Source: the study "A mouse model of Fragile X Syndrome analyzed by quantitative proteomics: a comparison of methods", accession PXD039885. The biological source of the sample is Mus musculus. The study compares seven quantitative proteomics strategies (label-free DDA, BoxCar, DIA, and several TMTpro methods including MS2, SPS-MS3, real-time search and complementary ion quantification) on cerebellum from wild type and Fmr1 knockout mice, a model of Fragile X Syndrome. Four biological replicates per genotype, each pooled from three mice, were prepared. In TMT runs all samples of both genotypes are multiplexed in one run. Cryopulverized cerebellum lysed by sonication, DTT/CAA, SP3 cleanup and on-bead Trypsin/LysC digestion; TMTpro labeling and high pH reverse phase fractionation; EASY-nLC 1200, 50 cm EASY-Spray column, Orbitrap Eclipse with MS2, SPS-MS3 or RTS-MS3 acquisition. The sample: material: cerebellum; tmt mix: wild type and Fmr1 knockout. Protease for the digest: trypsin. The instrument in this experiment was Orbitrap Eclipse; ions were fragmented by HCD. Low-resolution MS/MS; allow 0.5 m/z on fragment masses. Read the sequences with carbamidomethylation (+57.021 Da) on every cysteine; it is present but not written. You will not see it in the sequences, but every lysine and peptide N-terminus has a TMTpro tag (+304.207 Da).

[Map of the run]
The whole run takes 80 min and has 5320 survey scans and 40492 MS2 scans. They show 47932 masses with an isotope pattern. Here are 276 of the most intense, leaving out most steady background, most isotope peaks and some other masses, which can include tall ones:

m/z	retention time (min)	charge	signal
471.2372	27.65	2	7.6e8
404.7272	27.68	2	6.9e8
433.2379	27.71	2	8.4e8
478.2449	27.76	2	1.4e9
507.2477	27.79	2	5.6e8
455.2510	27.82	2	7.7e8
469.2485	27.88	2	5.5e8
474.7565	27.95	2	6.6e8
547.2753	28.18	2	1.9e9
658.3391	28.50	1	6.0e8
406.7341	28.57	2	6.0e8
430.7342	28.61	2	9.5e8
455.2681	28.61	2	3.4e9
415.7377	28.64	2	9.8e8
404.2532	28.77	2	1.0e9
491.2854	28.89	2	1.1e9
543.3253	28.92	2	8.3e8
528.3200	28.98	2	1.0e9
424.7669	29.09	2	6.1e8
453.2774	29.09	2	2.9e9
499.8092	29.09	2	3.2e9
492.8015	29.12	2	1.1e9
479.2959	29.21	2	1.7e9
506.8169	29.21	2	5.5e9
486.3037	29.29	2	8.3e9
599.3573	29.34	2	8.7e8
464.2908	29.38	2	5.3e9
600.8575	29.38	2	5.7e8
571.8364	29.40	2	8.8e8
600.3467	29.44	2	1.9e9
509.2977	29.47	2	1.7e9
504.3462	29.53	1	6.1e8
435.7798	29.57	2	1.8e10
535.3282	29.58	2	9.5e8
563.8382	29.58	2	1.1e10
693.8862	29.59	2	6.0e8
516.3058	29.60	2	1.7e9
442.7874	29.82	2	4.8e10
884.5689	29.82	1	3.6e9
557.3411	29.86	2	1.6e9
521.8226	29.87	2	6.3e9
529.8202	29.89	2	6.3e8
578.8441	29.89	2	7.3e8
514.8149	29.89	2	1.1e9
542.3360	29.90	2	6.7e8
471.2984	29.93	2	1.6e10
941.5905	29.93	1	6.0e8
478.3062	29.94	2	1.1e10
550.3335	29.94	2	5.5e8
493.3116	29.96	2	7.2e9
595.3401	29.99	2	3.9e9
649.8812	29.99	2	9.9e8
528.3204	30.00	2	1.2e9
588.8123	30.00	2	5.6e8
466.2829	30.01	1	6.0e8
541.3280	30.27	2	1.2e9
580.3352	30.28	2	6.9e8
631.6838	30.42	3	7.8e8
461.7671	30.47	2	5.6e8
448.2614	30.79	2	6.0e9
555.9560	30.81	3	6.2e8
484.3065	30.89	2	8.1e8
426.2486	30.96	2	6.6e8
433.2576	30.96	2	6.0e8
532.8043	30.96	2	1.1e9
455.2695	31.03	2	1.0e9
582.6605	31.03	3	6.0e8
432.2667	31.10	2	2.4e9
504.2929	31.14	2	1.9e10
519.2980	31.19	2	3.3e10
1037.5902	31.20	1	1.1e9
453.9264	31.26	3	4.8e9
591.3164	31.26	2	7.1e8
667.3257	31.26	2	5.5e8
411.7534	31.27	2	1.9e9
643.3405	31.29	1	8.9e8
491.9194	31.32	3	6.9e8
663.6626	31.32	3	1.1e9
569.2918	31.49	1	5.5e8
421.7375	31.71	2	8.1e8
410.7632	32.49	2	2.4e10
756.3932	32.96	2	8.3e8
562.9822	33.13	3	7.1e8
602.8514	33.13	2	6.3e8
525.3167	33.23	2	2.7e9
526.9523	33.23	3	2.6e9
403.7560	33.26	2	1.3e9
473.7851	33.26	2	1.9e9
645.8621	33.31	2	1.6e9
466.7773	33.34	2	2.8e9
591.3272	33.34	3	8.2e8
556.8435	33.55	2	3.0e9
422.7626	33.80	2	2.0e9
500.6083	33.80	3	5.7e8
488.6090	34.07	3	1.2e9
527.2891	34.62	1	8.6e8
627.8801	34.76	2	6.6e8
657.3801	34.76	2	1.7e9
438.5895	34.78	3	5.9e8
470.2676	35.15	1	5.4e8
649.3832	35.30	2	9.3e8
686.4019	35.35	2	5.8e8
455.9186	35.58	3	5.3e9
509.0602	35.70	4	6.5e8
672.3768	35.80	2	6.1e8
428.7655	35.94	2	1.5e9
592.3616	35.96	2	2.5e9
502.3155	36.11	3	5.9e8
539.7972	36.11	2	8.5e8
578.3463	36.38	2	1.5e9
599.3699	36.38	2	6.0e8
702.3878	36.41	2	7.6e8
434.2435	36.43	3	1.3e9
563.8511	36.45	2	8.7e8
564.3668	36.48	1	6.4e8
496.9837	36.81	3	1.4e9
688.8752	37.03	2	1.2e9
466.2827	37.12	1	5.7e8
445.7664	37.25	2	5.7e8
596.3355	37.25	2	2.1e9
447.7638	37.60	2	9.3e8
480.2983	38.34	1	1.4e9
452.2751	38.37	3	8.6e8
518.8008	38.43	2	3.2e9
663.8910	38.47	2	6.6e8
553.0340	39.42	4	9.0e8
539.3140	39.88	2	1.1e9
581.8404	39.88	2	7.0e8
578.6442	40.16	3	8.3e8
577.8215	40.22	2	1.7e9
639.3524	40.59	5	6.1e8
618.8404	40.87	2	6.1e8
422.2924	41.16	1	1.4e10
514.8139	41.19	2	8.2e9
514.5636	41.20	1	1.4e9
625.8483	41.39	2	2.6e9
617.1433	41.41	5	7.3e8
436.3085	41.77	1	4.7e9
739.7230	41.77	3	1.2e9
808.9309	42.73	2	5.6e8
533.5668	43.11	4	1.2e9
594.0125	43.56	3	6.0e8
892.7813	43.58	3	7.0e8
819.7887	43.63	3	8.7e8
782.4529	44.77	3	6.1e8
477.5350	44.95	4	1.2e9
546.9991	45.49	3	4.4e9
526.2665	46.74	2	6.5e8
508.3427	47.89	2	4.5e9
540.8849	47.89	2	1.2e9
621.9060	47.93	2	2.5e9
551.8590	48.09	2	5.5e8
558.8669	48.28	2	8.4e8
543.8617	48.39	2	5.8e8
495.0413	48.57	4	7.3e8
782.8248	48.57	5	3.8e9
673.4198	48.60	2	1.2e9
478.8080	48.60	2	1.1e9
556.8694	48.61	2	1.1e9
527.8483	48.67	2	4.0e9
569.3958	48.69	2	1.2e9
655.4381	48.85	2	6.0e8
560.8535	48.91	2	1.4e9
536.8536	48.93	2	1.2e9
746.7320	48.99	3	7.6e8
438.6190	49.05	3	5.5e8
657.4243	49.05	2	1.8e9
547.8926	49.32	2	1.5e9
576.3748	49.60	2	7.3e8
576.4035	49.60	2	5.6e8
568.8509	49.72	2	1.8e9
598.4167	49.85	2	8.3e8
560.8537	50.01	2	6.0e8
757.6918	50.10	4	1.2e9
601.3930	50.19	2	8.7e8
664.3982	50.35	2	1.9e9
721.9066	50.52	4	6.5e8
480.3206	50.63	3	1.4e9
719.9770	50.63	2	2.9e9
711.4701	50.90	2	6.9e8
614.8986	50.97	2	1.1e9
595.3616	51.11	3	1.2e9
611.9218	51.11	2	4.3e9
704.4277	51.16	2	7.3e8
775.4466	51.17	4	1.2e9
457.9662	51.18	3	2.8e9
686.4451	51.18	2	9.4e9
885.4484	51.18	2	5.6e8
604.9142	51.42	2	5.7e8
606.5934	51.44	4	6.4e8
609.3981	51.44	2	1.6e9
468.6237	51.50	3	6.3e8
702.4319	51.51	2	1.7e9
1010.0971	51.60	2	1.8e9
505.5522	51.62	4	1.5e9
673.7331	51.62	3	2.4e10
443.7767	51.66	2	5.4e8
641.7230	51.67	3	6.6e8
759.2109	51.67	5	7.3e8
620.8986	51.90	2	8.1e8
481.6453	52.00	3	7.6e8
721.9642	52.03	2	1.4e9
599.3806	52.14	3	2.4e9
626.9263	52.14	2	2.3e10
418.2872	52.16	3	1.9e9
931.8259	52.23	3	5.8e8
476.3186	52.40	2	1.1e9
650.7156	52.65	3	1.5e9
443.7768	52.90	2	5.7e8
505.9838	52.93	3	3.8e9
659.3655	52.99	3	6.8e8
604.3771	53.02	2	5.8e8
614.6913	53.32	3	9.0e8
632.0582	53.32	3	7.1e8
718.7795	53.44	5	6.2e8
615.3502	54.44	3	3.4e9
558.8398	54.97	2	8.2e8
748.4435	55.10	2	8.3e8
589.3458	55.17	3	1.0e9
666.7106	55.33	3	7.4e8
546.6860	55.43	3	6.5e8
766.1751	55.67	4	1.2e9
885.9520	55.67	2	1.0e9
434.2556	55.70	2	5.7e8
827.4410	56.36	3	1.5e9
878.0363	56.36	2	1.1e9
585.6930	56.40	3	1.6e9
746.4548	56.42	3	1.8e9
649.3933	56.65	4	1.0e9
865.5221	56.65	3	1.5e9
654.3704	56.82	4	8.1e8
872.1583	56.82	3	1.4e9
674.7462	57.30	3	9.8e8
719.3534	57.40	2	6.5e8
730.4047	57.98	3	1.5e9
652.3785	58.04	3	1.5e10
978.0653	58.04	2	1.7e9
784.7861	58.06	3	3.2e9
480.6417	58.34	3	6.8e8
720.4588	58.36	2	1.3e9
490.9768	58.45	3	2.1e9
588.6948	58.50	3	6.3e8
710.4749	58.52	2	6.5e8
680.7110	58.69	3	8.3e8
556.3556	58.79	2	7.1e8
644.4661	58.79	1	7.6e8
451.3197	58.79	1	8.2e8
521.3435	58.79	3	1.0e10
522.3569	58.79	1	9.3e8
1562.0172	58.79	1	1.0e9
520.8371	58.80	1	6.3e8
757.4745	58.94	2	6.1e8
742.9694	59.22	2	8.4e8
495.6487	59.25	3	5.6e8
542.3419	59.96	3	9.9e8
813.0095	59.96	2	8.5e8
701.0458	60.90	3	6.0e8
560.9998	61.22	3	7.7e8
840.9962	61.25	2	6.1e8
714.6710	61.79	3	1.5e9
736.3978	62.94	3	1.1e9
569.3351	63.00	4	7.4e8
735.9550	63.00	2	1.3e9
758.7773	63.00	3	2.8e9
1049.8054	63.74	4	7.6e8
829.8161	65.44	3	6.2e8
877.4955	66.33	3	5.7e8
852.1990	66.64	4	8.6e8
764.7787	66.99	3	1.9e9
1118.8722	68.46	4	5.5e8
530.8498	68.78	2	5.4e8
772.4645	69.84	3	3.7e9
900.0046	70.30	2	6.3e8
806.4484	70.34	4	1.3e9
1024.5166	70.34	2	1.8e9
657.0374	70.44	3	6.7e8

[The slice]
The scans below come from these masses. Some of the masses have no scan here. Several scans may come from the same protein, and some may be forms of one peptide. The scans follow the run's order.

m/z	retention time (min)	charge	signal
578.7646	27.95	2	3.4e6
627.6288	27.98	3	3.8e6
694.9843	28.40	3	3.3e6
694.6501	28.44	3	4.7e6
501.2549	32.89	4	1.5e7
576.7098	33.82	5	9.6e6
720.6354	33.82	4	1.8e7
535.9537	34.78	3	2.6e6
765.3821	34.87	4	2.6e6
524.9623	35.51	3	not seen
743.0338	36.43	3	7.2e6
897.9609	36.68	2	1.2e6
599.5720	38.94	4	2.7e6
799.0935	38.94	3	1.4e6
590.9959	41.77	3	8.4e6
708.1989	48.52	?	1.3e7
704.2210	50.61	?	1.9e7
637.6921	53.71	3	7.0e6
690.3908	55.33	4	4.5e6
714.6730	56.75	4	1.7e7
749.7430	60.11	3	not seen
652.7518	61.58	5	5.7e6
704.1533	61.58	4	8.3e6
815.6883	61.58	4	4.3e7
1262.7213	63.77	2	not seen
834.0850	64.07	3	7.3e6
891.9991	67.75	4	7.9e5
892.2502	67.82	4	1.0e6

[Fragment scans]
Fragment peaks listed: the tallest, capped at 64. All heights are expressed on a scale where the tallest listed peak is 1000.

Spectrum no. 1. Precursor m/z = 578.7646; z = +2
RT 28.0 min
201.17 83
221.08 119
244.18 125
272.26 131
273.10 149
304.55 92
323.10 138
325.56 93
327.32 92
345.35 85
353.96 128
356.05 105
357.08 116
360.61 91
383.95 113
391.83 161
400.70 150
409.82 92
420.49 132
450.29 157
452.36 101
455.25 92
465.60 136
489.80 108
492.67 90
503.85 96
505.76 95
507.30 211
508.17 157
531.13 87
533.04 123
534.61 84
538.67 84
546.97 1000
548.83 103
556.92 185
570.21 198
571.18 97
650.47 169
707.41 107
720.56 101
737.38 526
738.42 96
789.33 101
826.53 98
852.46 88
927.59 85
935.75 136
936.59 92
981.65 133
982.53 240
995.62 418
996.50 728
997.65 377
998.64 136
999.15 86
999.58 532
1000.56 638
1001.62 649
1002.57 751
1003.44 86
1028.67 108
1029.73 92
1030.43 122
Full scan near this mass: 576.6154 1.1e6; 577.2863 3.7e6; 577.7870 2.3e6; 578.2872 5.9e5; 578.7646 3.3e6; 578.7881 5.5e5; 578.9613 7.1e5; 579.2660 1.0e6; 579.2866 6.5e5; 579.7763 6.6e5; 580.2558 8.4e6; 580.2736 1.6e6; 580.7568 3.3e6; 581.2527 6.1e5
Peak assignments:
m/z 450.29: y3
m/z 507.30: y4
m/z 737.38: y6
m/z 650.47: b3
m/z 707.41: b4
m/z 982.53: b6
m/z 272.26: y2-H2O
m/z 738.42: y6+i
Top candidate: DTEGCDR
Match confidence: probable

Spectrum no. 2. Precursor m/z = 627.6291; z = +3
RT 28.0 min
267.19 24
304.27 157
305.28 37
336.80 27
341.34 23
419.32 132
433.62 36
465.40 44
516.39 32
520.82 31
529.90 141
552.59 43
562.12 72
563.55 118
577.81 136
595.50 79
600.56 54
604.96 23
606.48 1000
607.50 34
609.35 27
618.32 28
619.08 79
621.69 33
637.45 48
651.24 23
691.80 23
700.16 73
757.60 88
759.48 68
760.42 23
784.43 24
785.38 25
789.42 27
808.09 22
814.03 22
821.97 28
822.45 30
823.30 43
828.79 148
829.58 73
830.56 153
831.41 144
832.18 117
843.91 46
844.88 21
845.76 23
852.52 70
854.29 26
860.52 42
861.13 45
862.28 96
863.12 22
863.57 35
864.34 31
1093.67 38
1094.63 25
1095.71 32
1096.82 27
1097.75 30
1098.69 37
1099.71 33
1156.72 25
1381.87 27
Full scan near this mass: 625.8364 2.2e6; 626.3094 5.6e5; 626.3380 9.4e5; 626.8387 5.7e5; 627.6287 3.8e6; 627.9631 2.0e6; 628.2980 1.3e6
Peak assignments:
m/z 304.27: y2
m/z 419.32: b1
m/z 516.39: b2
m/z 759.48: b4
m/z 789.42: b10(2+)
m/z 760.42: b4+i
Top candidate: NPQDEQERM(ox)EER
Match confidence: secure

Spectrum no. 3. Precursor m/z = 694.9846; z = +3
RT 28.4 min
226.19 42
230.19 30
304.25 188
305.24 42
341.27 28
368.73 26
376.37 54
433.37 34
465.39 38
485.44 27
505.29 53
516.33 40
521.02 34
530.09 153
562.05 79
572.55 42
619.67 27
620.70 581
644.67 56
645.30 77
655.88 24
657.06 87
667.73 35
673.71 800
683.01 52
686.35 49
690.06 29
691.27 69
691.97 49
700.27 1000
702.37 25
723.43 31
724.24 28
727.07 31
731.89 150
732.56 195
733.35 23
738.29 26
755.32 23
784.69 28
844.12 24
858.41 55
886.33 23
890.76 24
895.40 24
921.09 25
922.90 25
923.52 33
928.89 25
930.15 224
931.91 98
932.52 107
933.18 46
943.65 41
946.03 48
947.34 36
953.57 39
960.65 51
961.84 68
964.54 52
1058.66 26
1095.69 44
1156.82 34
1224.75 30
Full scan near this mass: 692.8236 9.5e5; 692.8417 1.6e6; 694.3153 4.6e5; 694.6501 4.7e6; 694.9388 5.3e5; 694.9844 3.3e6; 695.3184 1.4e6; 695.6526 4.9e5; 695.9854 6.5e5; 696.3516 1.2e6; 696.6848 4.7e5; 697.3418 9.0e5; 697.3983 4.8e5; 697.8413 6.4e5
Peak assignments:
m/z 304.25: y2
m/z 562.05: y8(2+)
m/z 731.89: y11(2+)
m/z 376.37: b1
m/z 505.29: b2
m/z 620.70: b3
m/z 960.65: b6
m/z 673.71: b9(2+)
m/z 932.52: a6
Top candidate: AEDPQDEQERM(ox)EER as its M+1 isotope
Match confidence: secure

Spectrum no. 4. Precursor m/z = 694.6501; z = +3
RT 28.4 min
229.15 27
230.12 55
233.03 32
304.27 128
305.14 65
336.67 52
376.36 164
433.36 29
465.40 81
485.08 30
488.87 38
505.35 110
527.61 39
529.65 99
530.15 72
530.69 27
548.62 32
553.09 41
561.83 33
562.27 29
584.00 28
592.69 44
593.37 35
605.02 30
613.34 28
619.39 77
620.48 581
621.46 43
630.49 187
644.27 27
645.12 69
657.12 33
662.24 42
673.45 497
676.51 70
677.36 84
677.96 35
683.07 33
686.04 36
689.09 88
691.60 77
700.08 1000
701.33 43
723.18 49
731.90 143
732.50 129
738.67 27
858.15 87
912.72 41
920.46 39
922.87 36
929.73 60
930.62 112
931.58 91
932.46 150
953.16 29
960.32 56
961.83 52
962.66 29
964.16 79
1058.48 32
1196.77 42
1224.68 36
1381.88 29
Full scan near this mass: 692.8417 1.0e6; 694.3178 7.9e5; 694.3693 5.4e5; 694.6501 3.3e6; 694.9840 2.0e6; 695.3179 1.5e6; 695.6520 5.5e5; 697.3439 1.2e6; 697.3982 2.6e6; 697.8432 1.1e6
Peak assignments:
m/z 304.27: y2
m/z 561.83: y8(2+)
m/z 619.39: y9(2+)
m/z 731.90: y11(2+)
m/z 376.36: b1
m/z 505.35: b2
m/z 620.48: b3
m/z 673.45: b9(2+)
m/z 932.46: a6
m/z 689.09: parent-H2O(3+)
m/z 621.46: b3+i
Top candidate: AEDPQDEQERM(ox)EER
Match confidence: secure

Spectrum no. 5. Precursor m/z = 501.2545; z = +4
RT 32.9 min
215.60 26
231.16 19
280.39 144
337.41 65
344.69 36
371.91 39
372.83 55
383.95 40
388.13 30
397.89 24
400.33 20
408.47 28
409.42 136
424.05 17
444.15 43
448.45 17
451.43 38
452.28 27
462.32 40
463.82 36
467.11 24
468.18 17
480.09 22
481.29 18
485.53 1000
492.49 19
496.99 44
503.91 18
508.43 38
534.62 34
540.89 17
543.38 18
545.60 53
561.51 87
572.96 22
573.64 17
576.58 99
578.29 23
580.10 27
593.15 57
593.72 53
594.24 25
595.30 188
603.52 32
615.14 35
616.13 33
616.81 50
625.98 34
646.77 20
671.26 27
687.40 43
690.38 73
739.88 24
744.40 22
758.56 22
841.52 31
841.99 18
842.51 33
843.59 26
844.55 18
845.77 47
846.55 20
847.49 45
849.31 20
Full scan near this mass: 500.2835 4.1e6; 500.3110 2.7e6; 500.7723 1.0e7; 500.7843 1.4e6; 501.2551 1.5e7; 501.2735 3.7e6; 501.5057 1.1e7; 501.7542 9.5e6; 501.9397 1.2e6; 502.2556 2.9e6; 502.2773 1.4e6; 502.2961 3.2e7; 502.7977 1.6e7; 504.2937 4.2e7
Peak assignments:
m/z 280.39: y4(2+)
m/z 409.42: y6(2+)
Top candidate: RVSFEM(ox)DEEERVR
Match confidence: secure

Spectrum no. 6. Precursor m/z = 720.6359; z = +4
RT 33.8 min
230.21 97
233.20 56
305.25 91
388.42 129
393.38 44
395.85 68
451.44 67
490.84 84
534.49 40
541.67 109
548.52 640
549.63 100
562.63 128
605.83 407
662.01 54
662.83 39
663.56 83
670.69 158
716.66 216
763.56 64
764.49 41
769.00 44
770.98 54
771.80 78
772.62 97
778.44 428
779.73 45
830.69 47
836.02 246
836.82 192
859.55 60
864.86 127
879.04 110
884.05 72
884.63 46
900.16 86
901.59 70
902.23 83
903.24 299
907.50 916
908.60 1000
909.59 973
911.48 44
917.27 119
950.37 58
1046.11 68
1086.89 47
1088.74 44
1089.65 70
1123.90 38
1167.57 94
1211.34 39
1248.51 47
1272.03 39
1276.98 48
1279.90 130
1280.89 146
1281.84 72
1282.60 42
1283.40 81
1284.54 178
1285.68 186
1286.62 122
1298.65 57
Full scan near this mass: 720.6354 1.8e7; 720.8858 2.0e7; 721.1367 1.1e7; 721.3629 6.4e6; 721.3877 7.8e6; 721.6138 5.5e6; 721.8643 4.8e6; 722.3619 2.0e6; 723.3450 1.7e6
Peak assignments:
m/z 451.44: y1
m/z 548.52: y2
m/z 490.84: y3(2+)
m/z 541.67: y4(2+)
m/z 770.98: y9(2+)
m/z 879.04: y11(2+)
m/z 395.85: b4(2+)
m/z 562.63: b7(2+)
m/z 605.83: b8(2+)
m/z 670.69: b9(2+)
m/z 778.44: b11(2+)
m/z 864.86: b13(2+)
m/z 900.16: b14(2+)
m/z 950.37: b15(2+)
m/z 549.63: y2+i
Top candidate: ERAEGFESESEDGATKPK
Match confidence: secure

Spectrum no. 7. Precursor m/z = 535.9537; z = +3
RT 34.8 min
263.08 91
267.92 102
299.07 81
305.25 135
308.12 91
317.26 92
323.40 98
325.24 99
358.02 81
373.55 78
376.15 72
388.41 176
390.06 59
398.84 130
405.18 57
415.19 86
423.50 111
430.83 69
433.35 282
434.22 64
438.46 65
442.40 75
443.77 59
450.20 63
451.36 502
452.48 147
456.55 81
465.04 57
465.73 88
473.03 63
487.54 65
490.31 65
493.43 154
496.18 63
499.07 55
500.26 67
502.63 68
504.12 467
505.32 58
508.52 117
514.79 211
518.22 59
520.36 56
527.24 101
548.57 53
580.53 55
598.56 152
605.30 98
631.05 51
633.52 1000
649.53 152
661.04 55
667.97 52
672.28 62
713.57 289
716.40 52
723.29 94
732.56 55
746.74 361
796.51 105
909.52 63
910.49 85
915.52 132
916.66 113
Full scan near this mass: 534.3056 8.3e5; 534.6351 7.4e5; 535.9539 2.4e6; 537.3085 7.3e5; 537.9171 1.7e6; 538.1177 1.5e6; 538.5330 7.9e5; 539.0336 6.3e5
Peak assignments:
m/z 451.36: y1
m/z 598.56: y2
m/z 713.57: y3
m/z 430.83: y4(2+)
m/z 433.35: b1
m/z 633.52: b3
m/z 746.74: b4
m/z 580.53: y2-H2O
m/z 434.22: b1+i
m/z 452.48: y1+i
Top candidate: QAEIM(ox)DM(ox)K
Match confidence: secure

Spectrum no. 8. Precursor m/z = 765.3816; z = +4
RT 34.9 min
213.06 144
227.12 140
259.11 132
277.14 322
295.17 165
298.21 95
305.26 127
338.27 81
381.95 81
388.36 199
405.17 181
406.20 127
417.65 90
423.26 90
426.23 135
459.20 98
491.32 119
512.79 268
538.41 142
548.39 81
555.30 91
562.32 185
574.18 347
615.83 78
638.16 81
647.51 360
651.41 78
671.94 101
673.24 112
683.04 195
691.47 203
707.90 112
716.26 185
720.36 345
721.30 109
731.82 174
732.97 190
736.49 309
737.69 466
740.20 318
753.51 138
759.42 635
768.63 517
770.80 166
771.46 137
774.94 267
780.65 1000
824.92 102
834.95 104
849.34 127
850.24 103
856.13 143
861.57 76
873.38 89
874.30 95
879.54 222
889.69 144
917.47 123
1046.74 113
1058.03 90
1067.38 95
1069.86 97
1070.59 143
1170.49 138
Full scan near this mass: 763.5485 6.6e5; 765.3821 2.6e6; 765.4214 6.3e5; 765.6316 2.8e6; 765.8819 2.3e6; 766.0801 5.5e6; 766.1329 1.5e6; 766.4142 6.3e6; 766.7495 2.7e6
Peak assignments:
m/z 295.17: y2
m/z 423.26: y3
m/z 720.36: y6
m/z 849.34: y7
m/z 538.41: b7(2+)
m/z 647.51: b9(2+)
m/z 683.04: b10(2+)
m/z 740.20: b11(2+)
m/z 768.63: b12(2+)
m/z 824.92: b13(2+)
m/z 889.69: b14(2+)
m/z 737.69: b15(3+)
m/z 1170.49: b16(2+)
m/z 780.65: b16(3+)
m/z 277.14: y2-H2O
m/z 405.17: y3-H2O
m/z 759.42: b12-H2O(2+)
m/z 574.18: b8(2+) or b2
m/z 721.30: y6+i
Top candidate: RLNEGNSAM(ox)ANGIEKEPEAQEM(ox)
Match confidence: secure

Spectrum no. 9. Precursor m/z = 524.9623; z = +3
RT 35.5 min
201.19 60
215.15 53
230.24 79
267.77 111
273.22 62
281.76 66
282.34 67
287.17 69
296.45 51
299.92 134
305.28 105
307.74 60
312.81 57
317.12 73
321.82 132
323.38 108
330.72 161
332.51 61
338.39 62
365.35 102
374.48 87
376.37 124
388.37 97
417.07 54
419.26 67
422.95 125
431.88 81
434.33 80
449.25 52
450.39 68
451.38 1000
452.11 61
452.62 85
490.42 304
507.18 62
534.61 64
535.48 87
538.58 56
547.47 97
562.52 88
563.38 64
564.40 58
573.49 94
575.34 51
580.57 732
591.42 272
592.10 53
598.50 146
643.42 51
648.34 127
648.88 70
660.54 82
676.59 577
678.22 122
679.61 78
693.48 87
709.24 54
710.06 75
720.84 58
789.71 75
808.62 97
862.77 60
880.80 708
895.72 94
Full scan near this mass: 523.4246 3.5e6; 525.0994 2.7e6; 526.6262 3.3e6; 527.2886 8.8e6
Peak assignments:
m/z 451.38: y1
m/z 580.57: y2
m/z 693.48: y3
m/z 808.62: y4
m/z 895.72: y5
m/z 376.37: b1
m/z 490.42: b2
m/z 591.42: b3
m/z 880.80: b6
m/z 676.59: y3-NH3
m/z 573.49: b3-H2O
m/z 660.54: b4-H2O
m/z 374.48: b5-H2O(2+)
m/z 431.88: b6-H2O(2+)
Top candidate: ANTSSDLEK
Match confidence: secure

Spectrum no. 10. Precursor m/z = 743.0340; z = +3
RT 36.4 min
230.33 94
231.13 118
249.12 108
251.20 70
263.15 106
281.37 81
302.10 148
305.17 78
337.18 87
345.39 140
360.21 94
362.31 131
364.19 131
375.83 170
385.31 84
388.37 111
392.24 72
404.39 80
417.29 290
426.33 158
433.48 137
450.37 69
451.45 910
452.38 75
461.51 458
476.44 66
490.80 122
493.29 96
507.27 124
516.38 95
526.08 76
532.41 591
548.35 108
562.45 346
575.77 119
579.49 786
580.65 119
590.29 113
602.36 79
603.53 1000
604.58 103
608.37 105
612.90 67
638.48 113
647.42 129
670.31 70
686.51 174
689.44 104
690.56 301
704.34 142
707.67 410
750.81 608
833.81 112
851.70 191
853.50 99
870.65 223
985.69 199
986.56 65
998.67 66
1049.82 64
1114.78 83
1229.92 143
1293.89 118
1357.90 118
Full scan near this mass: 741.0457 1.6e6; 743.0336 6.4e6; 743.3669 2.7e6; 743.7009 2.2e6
Peak assignments:
m/z 451.45: y1
m/z 579.49: y2
m/z 707.67: y3
m/z 870.65: y4
m/z 985.69: y5
m/z 1114.78: y6
m/z 1229.92: y7
m/z 362.31: b1
m/z 461.51: b2
m/z 532.41: b3
m/z 603.53: b4
m/z 750.81: b5
m/z 851.70: b6
m/z 998.67: b7
m/z 1357.90: b10
m/z 562.45: y2-NH3
m/z 690.56: y3-NH3
m/z 612.90: b9-H2O(2+)
m/z 670.31: b10-H2O(2+)
m/z 433.48: a2 or y1-H2O
m/z 452.38: y1+i
m/z 580.65: y2+i
m/z 604.58: b4+i
m/z 986.56: y5+i
Top candidate: GVAAM(ox)TM(ox)DEDYQQK
Match confidence: secure

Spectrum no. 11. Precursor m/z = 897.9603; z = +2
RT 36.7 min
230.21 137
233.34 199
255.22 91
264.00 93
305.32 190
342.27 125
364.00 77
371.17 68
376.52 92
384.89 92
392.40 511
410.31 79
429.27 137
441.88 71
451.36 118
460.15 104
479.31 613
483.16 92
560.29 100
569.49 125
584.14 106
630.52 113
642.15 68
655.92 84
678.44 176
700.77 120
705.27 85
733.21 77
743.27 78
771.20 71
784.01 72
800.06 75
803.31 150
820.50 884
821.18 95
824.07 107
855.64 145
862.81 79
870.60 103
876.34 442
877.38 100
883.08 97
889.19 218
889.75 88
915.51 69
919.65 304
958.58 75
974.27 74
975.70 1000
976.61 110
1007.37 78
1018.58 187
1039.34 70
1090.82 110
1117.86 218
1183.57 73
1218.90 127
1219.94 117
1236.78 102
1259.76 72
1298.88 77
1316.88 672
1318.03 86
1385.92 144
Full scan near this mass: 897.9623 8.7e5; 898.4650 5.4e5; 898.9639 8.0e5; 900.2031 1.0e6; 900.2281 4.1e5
Peak assignments:
m/z 376.52: y3
m/z 678.44: y6
m/z 876.34: y8
m/z 975.70: y9
m/z 1090.82: y10
m/z 1316.88: y12
m/z 392.40: b1
m/z 479.31: b2
m/z 820.50: b5
m/z 919.65: b6
m/z 1018.58: b7
m/z 1117.86: b8
m/z 1218.90: b9
m/z 958.58: y9-NH3
m/z 1298.88: y12-H2O
m/z 1385.92: y13-H2O
m/z 451.36: a2
m/z 889.19: parent-H2O(2+)
m/z 877.38: y8+i
m/z 976.61: y9+i
m/z 1318.03: y12+i
Top candidate: SSPEDVVVTNSSNR
Match confidence: secure

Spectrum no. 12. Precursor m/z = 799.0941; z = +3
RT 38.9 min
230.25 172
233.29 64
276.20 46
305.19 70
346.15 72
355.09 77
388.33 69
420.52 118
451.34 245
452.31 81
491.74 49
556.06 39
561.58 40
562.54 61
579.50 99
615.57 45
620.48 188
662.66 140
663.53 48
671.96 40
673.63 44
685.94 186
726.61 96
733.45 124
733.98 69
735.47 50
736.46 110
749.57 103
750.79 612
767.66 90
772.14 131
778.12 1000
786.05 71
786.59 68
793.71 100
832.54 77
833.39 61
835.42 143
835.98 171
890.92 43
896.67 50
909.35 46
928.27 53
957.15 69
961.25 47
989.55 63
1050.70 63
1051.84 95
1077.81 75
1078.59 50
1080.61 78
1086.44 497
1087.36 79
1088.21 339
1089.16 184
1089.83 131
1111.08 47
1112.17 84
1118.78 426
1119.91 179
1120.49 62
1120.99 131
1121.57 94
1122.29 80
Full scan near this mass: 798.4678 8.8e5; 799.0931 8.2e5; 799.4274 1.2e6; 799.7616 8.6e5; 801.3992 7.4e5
Peak assignments:
m/z 451.34: y1
m/z 579.50: y2
m/z 726.61: y3
m/z 896.67: y5
m/z 420.52: b1
m/z 556.06: b4(2+)
m/z 620.48: b5(2+)
m/z 685.94: b6(2+)
m/z 750.79: b7(2+)
m/z 835.42: b9(2+)
m/z 909.35: b10(2+)
m/z 561.58: y2-H2O
m/z 562.54: y2-NH3
m/z 452.31: y1+i
Top candidate: DKEEEMEVAM(ox)QK
Match confidence: secure

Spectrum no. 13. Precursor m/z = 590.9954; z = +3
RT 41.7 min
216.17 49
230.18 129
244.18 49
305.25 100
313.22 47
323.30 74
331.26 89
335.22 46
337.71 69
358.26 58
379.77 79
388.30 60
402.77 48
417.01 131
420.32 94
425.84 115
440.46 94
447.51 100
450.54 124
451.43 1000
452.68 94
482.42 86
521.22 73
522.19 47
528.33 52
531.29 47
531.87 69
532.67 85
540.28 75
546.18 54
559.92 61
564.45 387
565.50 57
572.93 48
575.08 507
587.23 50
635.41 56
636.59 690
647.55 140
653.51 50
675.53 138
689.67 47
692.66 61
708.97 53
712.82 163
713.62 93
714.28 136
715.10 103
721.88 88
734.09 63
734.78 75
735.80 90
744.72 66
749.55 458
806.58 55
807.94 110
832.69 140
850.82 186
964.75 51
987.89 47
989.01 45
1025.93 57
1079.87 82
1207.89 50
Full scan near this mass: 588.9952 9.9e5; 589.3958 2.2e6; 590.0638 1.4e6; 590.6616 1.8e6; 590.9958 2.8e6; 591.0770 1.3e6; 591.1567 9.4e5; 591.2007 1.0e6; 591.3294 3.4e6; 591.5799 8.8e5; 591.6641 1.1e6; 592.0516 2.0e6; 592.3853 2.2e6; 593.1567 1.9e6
Peak assignments:
m/z 451.43: y1
m/z 564.45: y2
m/z 692.66: y3
m/z 420.32: b1
m/z 636.59: b3
m/z 749.55: b4
m/z 850.82: b5
m/z 425.84: b5(2+)
m/z 964.75: b6
m/z 1079.87: b7
m/z 1207.89: b8
m/z 675.53: y3-NH3
m/z 452.68: y5-H2O(2+)
m/z 417.01: b5-H2O(2+)
m/z 565.50: y2+i
Top candidate: DTDLTNDQIK
Match confidence: secure

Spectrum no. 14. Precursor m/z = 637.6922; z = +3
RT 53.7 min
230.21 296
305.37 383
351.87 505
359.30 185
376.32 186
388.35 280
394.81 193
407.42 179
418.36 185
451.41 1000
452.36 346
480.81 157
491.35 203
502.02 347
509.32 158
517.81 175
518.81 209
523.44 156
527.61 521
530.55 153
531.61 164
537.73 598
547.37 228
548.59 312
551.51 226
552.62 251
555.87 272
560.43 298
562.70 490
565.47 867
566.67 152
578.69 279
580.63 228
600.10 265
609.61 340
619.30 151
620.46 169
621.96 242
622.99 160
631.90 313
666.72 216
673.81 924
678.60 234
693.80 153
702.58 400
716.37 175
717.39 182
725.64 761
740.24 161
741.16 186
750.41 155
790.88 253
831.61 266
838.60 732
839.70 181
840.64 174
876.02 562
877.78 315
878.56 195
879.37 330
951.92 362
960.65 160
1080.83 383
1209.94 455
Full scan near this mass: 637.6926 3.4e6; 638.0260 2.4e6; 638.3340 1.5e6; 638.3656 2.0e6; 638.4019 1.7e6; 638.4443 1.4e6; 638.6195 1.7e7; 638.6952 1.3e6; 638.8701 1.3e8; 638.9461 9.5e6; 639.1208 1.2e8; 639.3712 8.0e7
Peak assignments:
m/z 451.41: y1
m/z 565.47: y2
m/z 702.58: y3
m/z 351.87: y3(2+)
m/z 831.61: y4
m/z 960.65: y5
m/z 480.81: y5(2+)
m/z 537.73: y6(2+)
m/z 491.35: b1
m/z 578.69: b2
m/z 725.64: b3
m/z 838.60: b4
m/z 951.92: b5
m/z 1080.83: b6
m/z 1209.94: b7
m/z 673.81: b8(2+)
m/z 560.43: b2-H2O
m/z 631.90: parent-H2O(3+)
m/z 452.36: y1+i
m/z 566.67: y2+i
m/z 839.70: b4+i
Top candidate: WSFLLEEHNK
Match confidence: secure

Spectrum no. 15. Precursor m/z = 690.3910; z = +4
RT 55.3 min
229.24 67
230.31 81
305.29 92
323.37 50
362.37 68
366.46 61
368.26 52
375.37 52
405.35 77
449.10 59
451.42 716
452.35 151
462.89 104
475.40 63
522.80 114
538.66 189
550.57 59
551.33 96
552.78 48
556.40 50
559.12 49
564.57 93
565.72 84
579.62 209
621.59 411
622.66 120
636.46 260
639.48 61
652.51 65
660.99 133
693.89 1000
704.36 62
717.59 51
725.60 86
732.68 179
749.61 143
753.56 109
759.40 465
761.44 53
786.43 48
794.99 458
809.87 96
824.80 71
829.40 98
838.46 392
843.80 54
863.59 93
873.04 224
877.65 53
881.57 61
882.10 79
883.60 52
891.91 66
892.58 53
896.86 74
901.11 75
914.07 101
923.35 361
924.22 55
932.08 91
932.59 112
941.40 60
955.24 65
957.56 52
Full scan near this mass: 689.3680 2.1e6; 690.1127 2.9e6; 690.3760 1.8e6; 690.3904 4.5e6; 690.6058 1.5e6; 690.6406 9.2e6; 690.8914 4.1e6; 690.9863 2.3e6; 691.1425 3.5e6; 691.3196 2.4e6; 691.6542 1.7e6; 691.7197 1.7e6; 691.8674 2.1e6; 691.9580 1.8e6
Peak assignments:
m/z 451.42: y1
m/z 564.57: y2
m/z 621.59: y3
m/z 749.61: y4
m/z 475.40: b2
m/z 522.80: b8(2+)
m/z 579.62: b9(2+)
m/z 693.89: b11(2+)
m/z 759.40: b12(2+)
m/z 838.46: b14(2+)
m/z 881.57: b15(2+)
m/z 932.08: b16(2+)
m/z 923.35: b16-H2O(2+)
m/z 452.35: y1+i
m/z 622.66: y3+i
Top candidate: AVTRPTGGIIDMASSTFQGIK
Match confidence: secure

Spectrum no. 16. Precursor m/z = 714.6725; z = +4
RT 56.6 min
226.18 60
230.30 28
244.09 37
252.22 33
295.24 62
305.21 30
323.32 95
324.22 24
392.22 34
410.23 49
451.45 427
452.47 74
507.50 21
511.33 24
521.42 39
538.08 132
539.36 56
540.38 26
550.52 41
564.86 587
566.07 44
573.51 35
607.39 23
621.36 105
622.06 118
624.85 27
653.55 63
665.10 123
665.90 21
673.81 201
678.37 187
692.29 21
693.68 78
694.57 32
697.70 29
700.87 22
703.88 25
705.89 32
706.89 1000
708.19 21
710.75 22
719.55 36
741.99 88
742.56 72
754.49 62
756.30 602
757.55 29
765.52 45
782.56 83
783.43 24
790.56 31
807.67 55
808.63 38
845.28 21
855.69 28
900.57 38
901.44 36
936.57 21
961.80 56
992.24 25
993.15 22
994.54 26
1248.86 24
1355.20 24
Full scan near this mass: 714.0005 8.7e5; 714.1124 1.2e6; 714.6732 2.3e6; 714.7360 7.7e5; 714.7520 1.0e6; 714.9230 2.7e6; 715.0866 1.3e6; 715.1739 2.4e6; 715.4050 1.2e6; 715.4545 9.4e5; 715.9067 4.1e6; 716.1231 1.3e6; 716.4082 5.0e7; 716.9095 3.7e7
Peak assignments:
m/z 451.45: y1
m/z 693.68: y3
m/z 807.67: y4
m/z 936.57: y5
m/z 1248.86: y9
m/z 673.81: y10(2+)
m/z 621.36: b5(2+)
m/z 1355.20: b6
m/z 678.37: b6(2+)
m/z 706.89: b7(2+)
m/z 756.30: b8(2+)
m/z 564.86: y2 or b4(2+)
m/z 452.47: y1+i
m/z 694.57: y3+i
Top candidate: KLYDILGVPPGASENELK
Match confidence: secure

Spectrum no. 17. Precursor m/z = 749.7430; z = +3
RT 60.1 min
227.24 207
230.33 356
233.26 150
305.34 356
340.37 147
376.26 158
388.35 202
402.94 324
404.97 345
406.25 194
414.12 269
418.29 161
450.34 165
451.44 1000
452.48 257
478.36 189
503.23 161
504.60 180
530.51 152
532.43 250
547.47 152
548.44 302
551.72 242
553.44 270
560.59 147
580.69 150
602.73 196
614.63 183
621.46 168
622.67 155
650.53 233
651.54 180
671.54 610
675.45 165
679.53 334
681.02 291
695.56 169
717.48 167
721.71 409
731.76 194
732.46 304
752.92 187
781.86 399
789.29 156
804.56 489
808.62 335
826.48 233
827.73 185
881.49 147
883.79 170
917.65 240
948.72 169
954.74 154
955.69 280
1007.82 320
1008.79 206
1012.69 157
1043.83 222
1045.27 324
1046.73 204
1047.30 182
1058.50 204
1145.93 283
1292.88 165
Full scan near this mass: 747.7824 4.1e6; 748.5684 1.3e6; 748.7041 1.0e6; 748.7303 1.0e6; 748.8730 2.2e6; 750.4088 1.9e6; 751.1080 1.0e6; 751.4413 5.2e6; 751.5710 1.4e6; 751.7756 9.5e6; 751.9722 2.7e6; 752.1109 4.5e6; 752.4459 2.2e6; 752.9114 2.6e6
Peak assignments:
m/z 451.44: y1
m/z 614.63: y2
m/z 671.54: y3
m/z 808.62: y4
m/z 404.97: y4(2+)
m/z 955.69: y5
m/z 478.36: y5(2+)
m/z 376.26: b1
m/z 675.45: b4
m/z 804.56: b5
m/z 402.94: b5(2+)
m/z 917.65: b6
m/z 1292.88: b9
m/z 789.29: b11(2+)
m/z 1012.69: b7-H2O
m/z 452.48: y1+i
Top candidate: ANANEILDFFHGYK
Match confidence: secure

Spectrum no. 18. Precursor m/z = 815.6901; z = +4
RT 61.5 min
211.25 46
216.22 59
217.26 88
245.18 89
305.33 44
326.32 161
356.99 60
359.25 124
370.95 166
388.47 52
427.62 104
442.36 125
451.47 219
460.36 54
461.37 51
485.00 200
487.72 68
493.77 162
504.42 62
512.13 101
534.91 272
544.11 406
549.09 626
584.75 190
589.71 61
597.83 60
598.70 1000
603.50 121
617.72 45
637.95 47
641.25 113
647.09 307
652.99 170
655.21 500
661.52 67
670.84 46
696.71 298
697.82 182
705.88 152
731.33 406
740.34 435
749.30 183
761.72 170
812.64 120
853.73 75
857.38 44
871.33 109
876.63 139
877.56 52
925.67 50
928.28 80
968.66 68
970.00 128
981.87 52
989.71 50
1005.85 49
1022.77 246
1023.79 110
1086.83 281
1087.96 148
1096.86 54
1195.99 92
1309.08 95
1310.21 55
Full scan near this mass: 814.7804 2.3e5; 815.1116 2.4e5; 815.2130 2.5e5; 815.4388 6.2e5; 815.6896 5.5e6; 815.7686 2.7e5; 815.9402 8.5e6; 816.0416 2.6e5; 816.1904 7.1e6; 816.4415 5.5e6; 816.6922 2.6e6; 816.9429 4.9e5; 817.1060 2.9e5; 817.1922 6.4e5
Peak assignments:
m/z 451.47: y1
m/z 761.72: y3
m/z 876.63: y4
m/z 989.71: y5
m/z 1086.83: y6
m/z 544.11: y6(2+)
m/z 617.72: y7(2+)
m/z 652.99: y8(2+)
m/z 504.42: b2
m/z 603.50: b3
m/z 370.95: b4(2+)
m/z 853.73: b5
m/z 427.62: b5(2+)
m/z 968.66: b6
m/z 485.00: b6(2+)
m/z 1096.86: b7
m/z 549.09: b7(2+)
m/z 1309.08: b9
m/z 655.21: b9(2+)
m/z 705.88: b10(2+)
m/z 749.30: b11(2+)
m/z 871.33: b13(2+)
m/z 928.28: b14(2+)
m/z 970.00: b15-H2O(2+)
m/z 598.70: y2 or b8(2+)
m/z 740.34: b11-H2O(2+) or b4
m/z 877.56: y4+i
m/z 1310.21: b9+i
Top candidate: AQVHLDQVITSPFNTAFPLDYM(ox)K
Match confidence: secure

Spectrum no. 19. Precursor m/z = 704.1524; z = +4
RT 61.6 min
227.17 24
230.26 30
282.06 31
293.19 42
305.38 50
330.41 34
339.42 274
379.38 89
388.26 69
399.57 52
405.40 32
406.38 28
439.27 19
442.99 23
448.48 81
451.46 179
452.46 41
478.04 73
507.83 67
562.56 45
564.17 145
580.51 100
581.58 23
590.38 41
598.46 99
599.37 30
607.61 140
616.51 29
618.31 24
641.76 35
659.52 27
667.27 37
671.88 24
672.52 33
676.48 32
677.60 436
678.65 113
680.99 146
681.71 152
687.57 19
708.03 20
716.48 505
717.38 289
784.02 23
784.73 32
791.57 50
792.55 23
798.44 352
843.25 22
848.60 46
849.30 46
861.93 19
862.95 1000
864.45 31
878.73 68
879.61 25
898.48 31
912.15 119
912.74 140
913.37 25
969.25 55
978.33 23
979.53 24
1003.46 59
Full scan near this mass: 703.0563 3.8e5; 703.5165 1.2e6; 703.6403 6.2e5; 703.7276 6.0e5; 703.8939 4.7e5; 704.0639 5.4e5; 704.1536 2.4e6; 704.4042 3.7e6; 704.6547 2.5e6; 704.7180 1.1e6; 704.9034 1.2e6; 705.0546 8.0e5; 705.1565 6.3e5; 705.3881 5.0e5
Peak assignments:
m/z 451.46: y1
m/z 580.51: y2
m/z 677.60: y3
m/z 339.42: y3(2+)
m/z 791.57: y4
m/z 878.73: y5
m/z 564.17: b4(2+)
m/z 607.61: b5(2+)
m/z 680.99: b6(2+)
m/z 716.48: b7(2+)
m/z 798.44: b8(2+)
m/z 862.95: b9(2+)
m/z 912.15: b10(2+)
m/z 562.56: y2-H2O
m/z 659.52: y3-H2O
m/z 581.58: y2+i
m/z 678.65: y3+i
m/z 792.55: y4+i
m/z 879.61: y5+i
Top candidate: FKEISFAYEVLSNPEK
Match confidence: secure

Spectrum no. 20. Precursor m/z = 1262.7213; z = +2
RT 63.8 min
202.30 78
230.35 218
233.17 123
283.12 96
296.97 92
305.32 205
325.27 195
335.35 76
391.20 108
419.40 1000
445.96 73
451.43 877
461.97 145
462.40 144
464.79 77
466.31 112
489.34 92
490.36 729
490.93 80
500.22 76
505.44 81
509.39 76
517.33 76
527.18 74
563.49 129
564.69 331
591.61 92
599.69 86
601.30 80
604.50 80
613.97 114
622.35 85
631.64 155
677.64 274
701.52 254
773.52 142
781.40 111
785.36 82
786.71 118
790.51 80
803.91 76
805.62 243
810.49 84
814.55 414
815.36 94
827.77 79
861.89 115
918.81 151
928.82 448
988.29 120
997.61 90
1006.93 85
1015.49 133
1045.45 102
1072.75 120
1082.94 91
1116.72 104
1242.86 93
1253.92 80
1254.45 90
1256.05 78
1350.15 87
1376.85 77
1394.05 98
Peak assignments:
m/z 451.43: y1
m/z 564.69: y2
m/z 677.64: y3
m/z 805.62: y4
m/z 918.81: y5
m/z 419.40: b1
m/z 490.36: b2
m/z 701.52: b4
m/z 814.55: b5
m/z 928.82: b6
m/z 1116.72: b8
m/z 997.61: b7-H2O
m/z 1376.85: b10-NH3
m/z 462.40: a2
m/z 1253.92: parent-H2O(2+)
m/z 815.36: b5+i
Top candidate: NAPNLNSTYNNVLQLIK
Match confidence: secure

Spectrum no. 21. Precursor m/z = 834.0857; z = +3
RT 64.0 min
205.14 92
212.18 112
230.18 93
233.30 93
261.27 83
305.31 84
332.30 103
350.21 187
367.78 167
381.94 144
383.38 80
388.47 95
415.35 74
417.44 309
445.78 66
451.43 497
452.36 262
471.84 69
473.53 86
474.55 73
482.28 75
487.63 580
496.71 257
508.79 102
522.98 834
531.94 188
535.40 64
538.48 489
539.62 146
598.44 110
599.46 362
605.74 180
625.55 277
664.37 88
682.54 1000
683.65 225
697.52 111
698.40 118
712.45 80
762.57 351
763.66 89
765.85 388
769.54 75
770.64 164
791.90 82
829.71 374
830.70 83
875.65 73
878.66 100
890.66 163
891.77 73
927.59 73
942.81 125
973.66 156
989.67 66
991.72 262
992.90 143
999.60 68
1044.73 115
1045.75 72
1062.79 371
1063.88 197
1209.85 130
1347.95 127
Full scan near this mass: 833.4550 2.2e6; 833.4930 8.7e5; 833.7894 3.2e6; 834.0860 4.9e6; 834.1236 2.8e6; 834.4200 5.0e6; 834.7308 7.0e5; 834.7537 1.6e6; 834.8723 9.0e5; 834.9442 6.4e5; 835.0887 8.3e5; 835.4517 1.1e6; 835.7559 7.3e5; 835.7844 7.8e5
Peak assignments:
m/z 451.43: y1
m/z 538.48: y2
m/z 625.55: y3
m/z 682.54: y4
m/z 829.71: y5
m/z 415.35: y5(2+)
m/z 471.84: y6(2+)
m/z 599.46: b2
m/z 762.57: b3
m/z 381.94: b3(2+)
m/z 417.44: b4(2+)
m/z 890.66: b5
m/z 445.78: b5(2+)
m/z 991.72: b6
m/z 1062.79: b7
m/z 531.94: b7(2+)
m/z 1209.85: b8
m/z 605.74: b8(2+)
m/z 973.66: b6-H2O
m/z 1044.73: b7-H2O
m/z 697.52: b10-H2O(2+)
m/z 942.81: y6 or y15-H2O(2+)
m/z 539.62: y2+i
m/z 683.65: y4+i
m/z 763.66: b3+i
m/z 830.70: y5+i
m/z 891.77: b5+i
m/z 992.90: b6+i
m/z 1045.75: b7-H2O+i
m/z 1063.88: b7+i
Top candidate: M(ox)FYAGTAFSDFLM(ox)GSSK
Match confidence: secure

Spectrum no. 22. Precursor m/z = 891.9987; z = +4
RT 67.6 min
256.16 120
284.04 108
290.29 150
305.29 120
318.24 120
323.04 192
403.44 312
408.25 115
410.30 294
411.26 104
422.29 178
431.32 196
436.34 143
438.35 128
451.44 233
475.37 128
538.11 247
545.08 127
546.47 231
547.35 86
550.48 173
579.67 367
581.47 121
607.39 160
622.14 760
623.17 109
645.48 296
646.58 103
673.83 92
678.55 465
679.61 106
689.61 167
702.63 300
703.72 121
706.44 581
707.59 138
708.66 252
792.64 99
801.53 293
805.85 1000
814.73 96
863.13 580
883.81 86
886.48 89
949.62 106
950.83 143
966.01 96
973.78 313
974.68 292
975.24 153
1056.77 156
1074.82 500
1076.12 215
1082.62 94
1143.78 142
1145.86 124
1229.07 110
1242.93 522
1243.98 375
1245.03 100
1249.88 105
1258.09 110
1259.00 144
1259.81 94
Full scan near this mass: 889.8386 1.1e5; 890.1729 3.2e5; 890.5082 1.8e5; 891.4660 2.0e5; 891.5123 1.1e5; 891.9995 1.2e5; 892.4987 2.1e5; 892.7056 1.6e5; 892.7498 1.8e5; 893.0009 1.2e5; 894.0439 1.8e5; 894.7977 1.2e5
Peak assignments:
m/z 451.44: y1
m/z 579.67: y3
m/z 708.66: y4
m/z 805.85: y5
m/z 403.44: y5(2+)
m/z 545.08: y7(2+)
m/z 1145.86: y8
m/z 1242.93: y9
m/z 622.14: y9(2+)
m/z 475.37: b2
m/z 546.47: b3
m/z 645.48: b4
m/z 702.63: b5
m/z 801.53: b6
m/z 973.78: b8
m/z 1074.82: b9
m/z 1229.07: b11
m/z 1056.77: b9-H2O
m/z 547.35: b3+i
m/z 646.58: b4+i
m/z 703.72: b5+i
m/z 1243.98: y9+i
Top candidate: GLAVGVGDTPGYLLPPQLNGVPGPWPEGAK
Match confidence: secure

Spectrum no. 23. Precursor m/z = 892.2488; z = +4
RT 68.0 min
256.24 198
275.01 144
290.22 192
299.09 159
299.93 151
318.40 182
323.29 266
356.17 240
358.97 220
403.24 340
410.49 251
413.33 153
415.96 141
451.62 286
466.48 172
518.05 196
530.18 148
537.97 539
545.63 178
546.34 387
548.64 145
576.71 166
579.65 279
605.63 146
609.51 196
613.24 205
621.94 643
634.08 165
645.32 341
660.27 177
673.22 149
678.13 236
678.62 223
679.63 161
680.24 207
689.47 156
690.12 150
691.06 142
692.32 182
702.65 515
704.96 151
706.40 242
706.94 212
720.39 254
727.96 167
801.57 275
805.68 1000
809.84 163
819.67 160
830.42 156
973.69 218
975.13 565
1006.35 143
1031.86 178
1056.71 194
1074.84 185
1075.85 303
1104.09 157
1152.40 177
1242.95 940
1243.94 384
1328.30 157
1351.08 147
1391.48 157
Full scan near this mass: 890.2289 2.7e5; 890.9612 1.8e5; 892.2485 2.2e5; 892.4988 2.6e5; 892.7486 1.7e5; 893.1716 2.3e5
Peak assignments:
m/z 451.62: y1
m/z 579.65: y3
m/z 805.68: y5
m/z 1242.95: y9
m/z 621.94: y9(2+)
m/z 546.34: b3
m/z 645.32: b4
m/z 702.65: b5
m/z 801.57: b6
m/z 1074.84: b9
m/z 537.97: b9(2+)
m/z 1056.71: b9-H2O
m/z 973.69: b8 or y6-H2O
m/z 1243.94: y9+i
Top candidate: GLAVGVGDTPGYLLPPQLNGVPGPWPEGAK as its M+1 isotope
Match confidence: favoured
Lower-ranked matches: GLAVGVGDTPGYLLPPQLN(deam)GVPGPWPEGAK - outside chance

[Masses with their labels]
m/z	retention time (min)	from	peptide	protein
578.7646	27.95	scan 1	DTEGCDR	Ncan
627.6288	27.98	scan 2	NPQDEQERM(ox)EER	a variant or close relative of Ank2
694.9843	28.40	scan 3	AEDPQDEQERM(ox)EER as its M+1 isotope	Ank2
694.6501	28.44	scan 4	AEDPQDEQERM(ox)EER	Ank2
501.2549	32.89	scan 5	RVSFEM(ox)DEEERVR	Chchd6
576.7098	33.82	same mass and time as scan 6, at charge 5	ERAEGFESESEDGATKPK	Ank2
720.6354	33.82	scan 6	ERAEGFESESEDGATKPK	Ank2
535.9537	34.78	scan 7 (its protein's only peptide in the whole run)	QAEIM(ox)DM(ox)K	Chmp2a (rests on one peptide)
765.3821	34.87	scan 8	RLNEGNSAM(ox)ANGIEKEPEAQEM(ox)	Septin9
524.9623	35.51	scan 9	ANTSSDLEK	Ranbp2
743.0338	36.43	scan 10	GVAAM(ox)TM(ox)DEDYQQK	Vps13a
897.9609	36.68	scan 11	SSPEDVVVTNSSNR	Ank2
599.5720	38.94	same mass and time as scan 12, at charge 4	DKEEEMEVAM(ox)QK	Cdc42bpb
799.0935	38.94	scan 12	DKEEEMEVAM(ox)QK	Cdc42bpb
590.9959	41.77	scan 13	DTDLTNDQIK	Rbm12b2 (or a close relative)
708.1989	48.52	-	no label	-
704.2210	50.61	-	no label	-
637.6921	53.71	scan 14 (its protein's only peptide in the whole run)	WSFLLEEHNK	Smarcal1 (rests on one peptide)
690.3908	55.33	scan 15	AVTRPTGGIIDMASSTFQGIK	Vps13a
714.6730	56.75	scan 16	KLYDILGVPPGASENELK	Dnaja2
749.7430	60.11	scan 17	ANANEILDFFHGYK	Rbm12b2
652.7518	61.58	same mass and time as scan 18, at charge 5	AQVHLDQVITSPFNTAFPLDYM(ox)K	Ank2
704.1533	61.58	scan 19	FKEISFAYEVLSNPEK	Dnaja2
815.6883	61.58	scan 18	AQVHLDQVITSPFNTAFPLDYM(ox)K	Ank2
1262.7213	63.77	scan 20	NAPNLNSTYNNVLQLIK	Vps13a
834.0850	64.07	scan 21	M(ox)FYAGTAFSDFLM(ox)GSSK	Dgkz
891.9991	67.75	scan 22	GLAVGVGDTPGYLLPPQLNGVPGPWPEGAK	Fhip1b
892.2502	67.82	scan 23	GLAVGVGDTPGYLLPPQLNGVPGPWPEGAK as its M+1 isotope (uncertain)	Fhip1b

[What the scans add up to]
- Scans 2, 3, 4, 6, 11 and 18: 5 peptides of Ankyrin-2 (Ank2, Q8C8R3) or of its close relatives.
- Scans 10, 15 and 20: 3 peptides of Intermembrane lipid transfer protein VPS13A (Vps13a, Q5H8C4). These scans cover residues 968-984, 2923-2936 and 2997-3017 of its 3166 residues.
- Scans 13 and 17: 2 peptides of RNA-binding protein 12B-B (Rbm12b2, Q66JV4). These scans cover residues 305-314 and 769-782 of its 834 residues. 1 of the peptides could also come from a close relative.
- Scans 16 and 19: 2 peptides of DnaJ homolog subfamily A member 2 (Dnaja2, Q9QYJ0). These scans cover residues 8-25 and 47-62 of its 412 residues.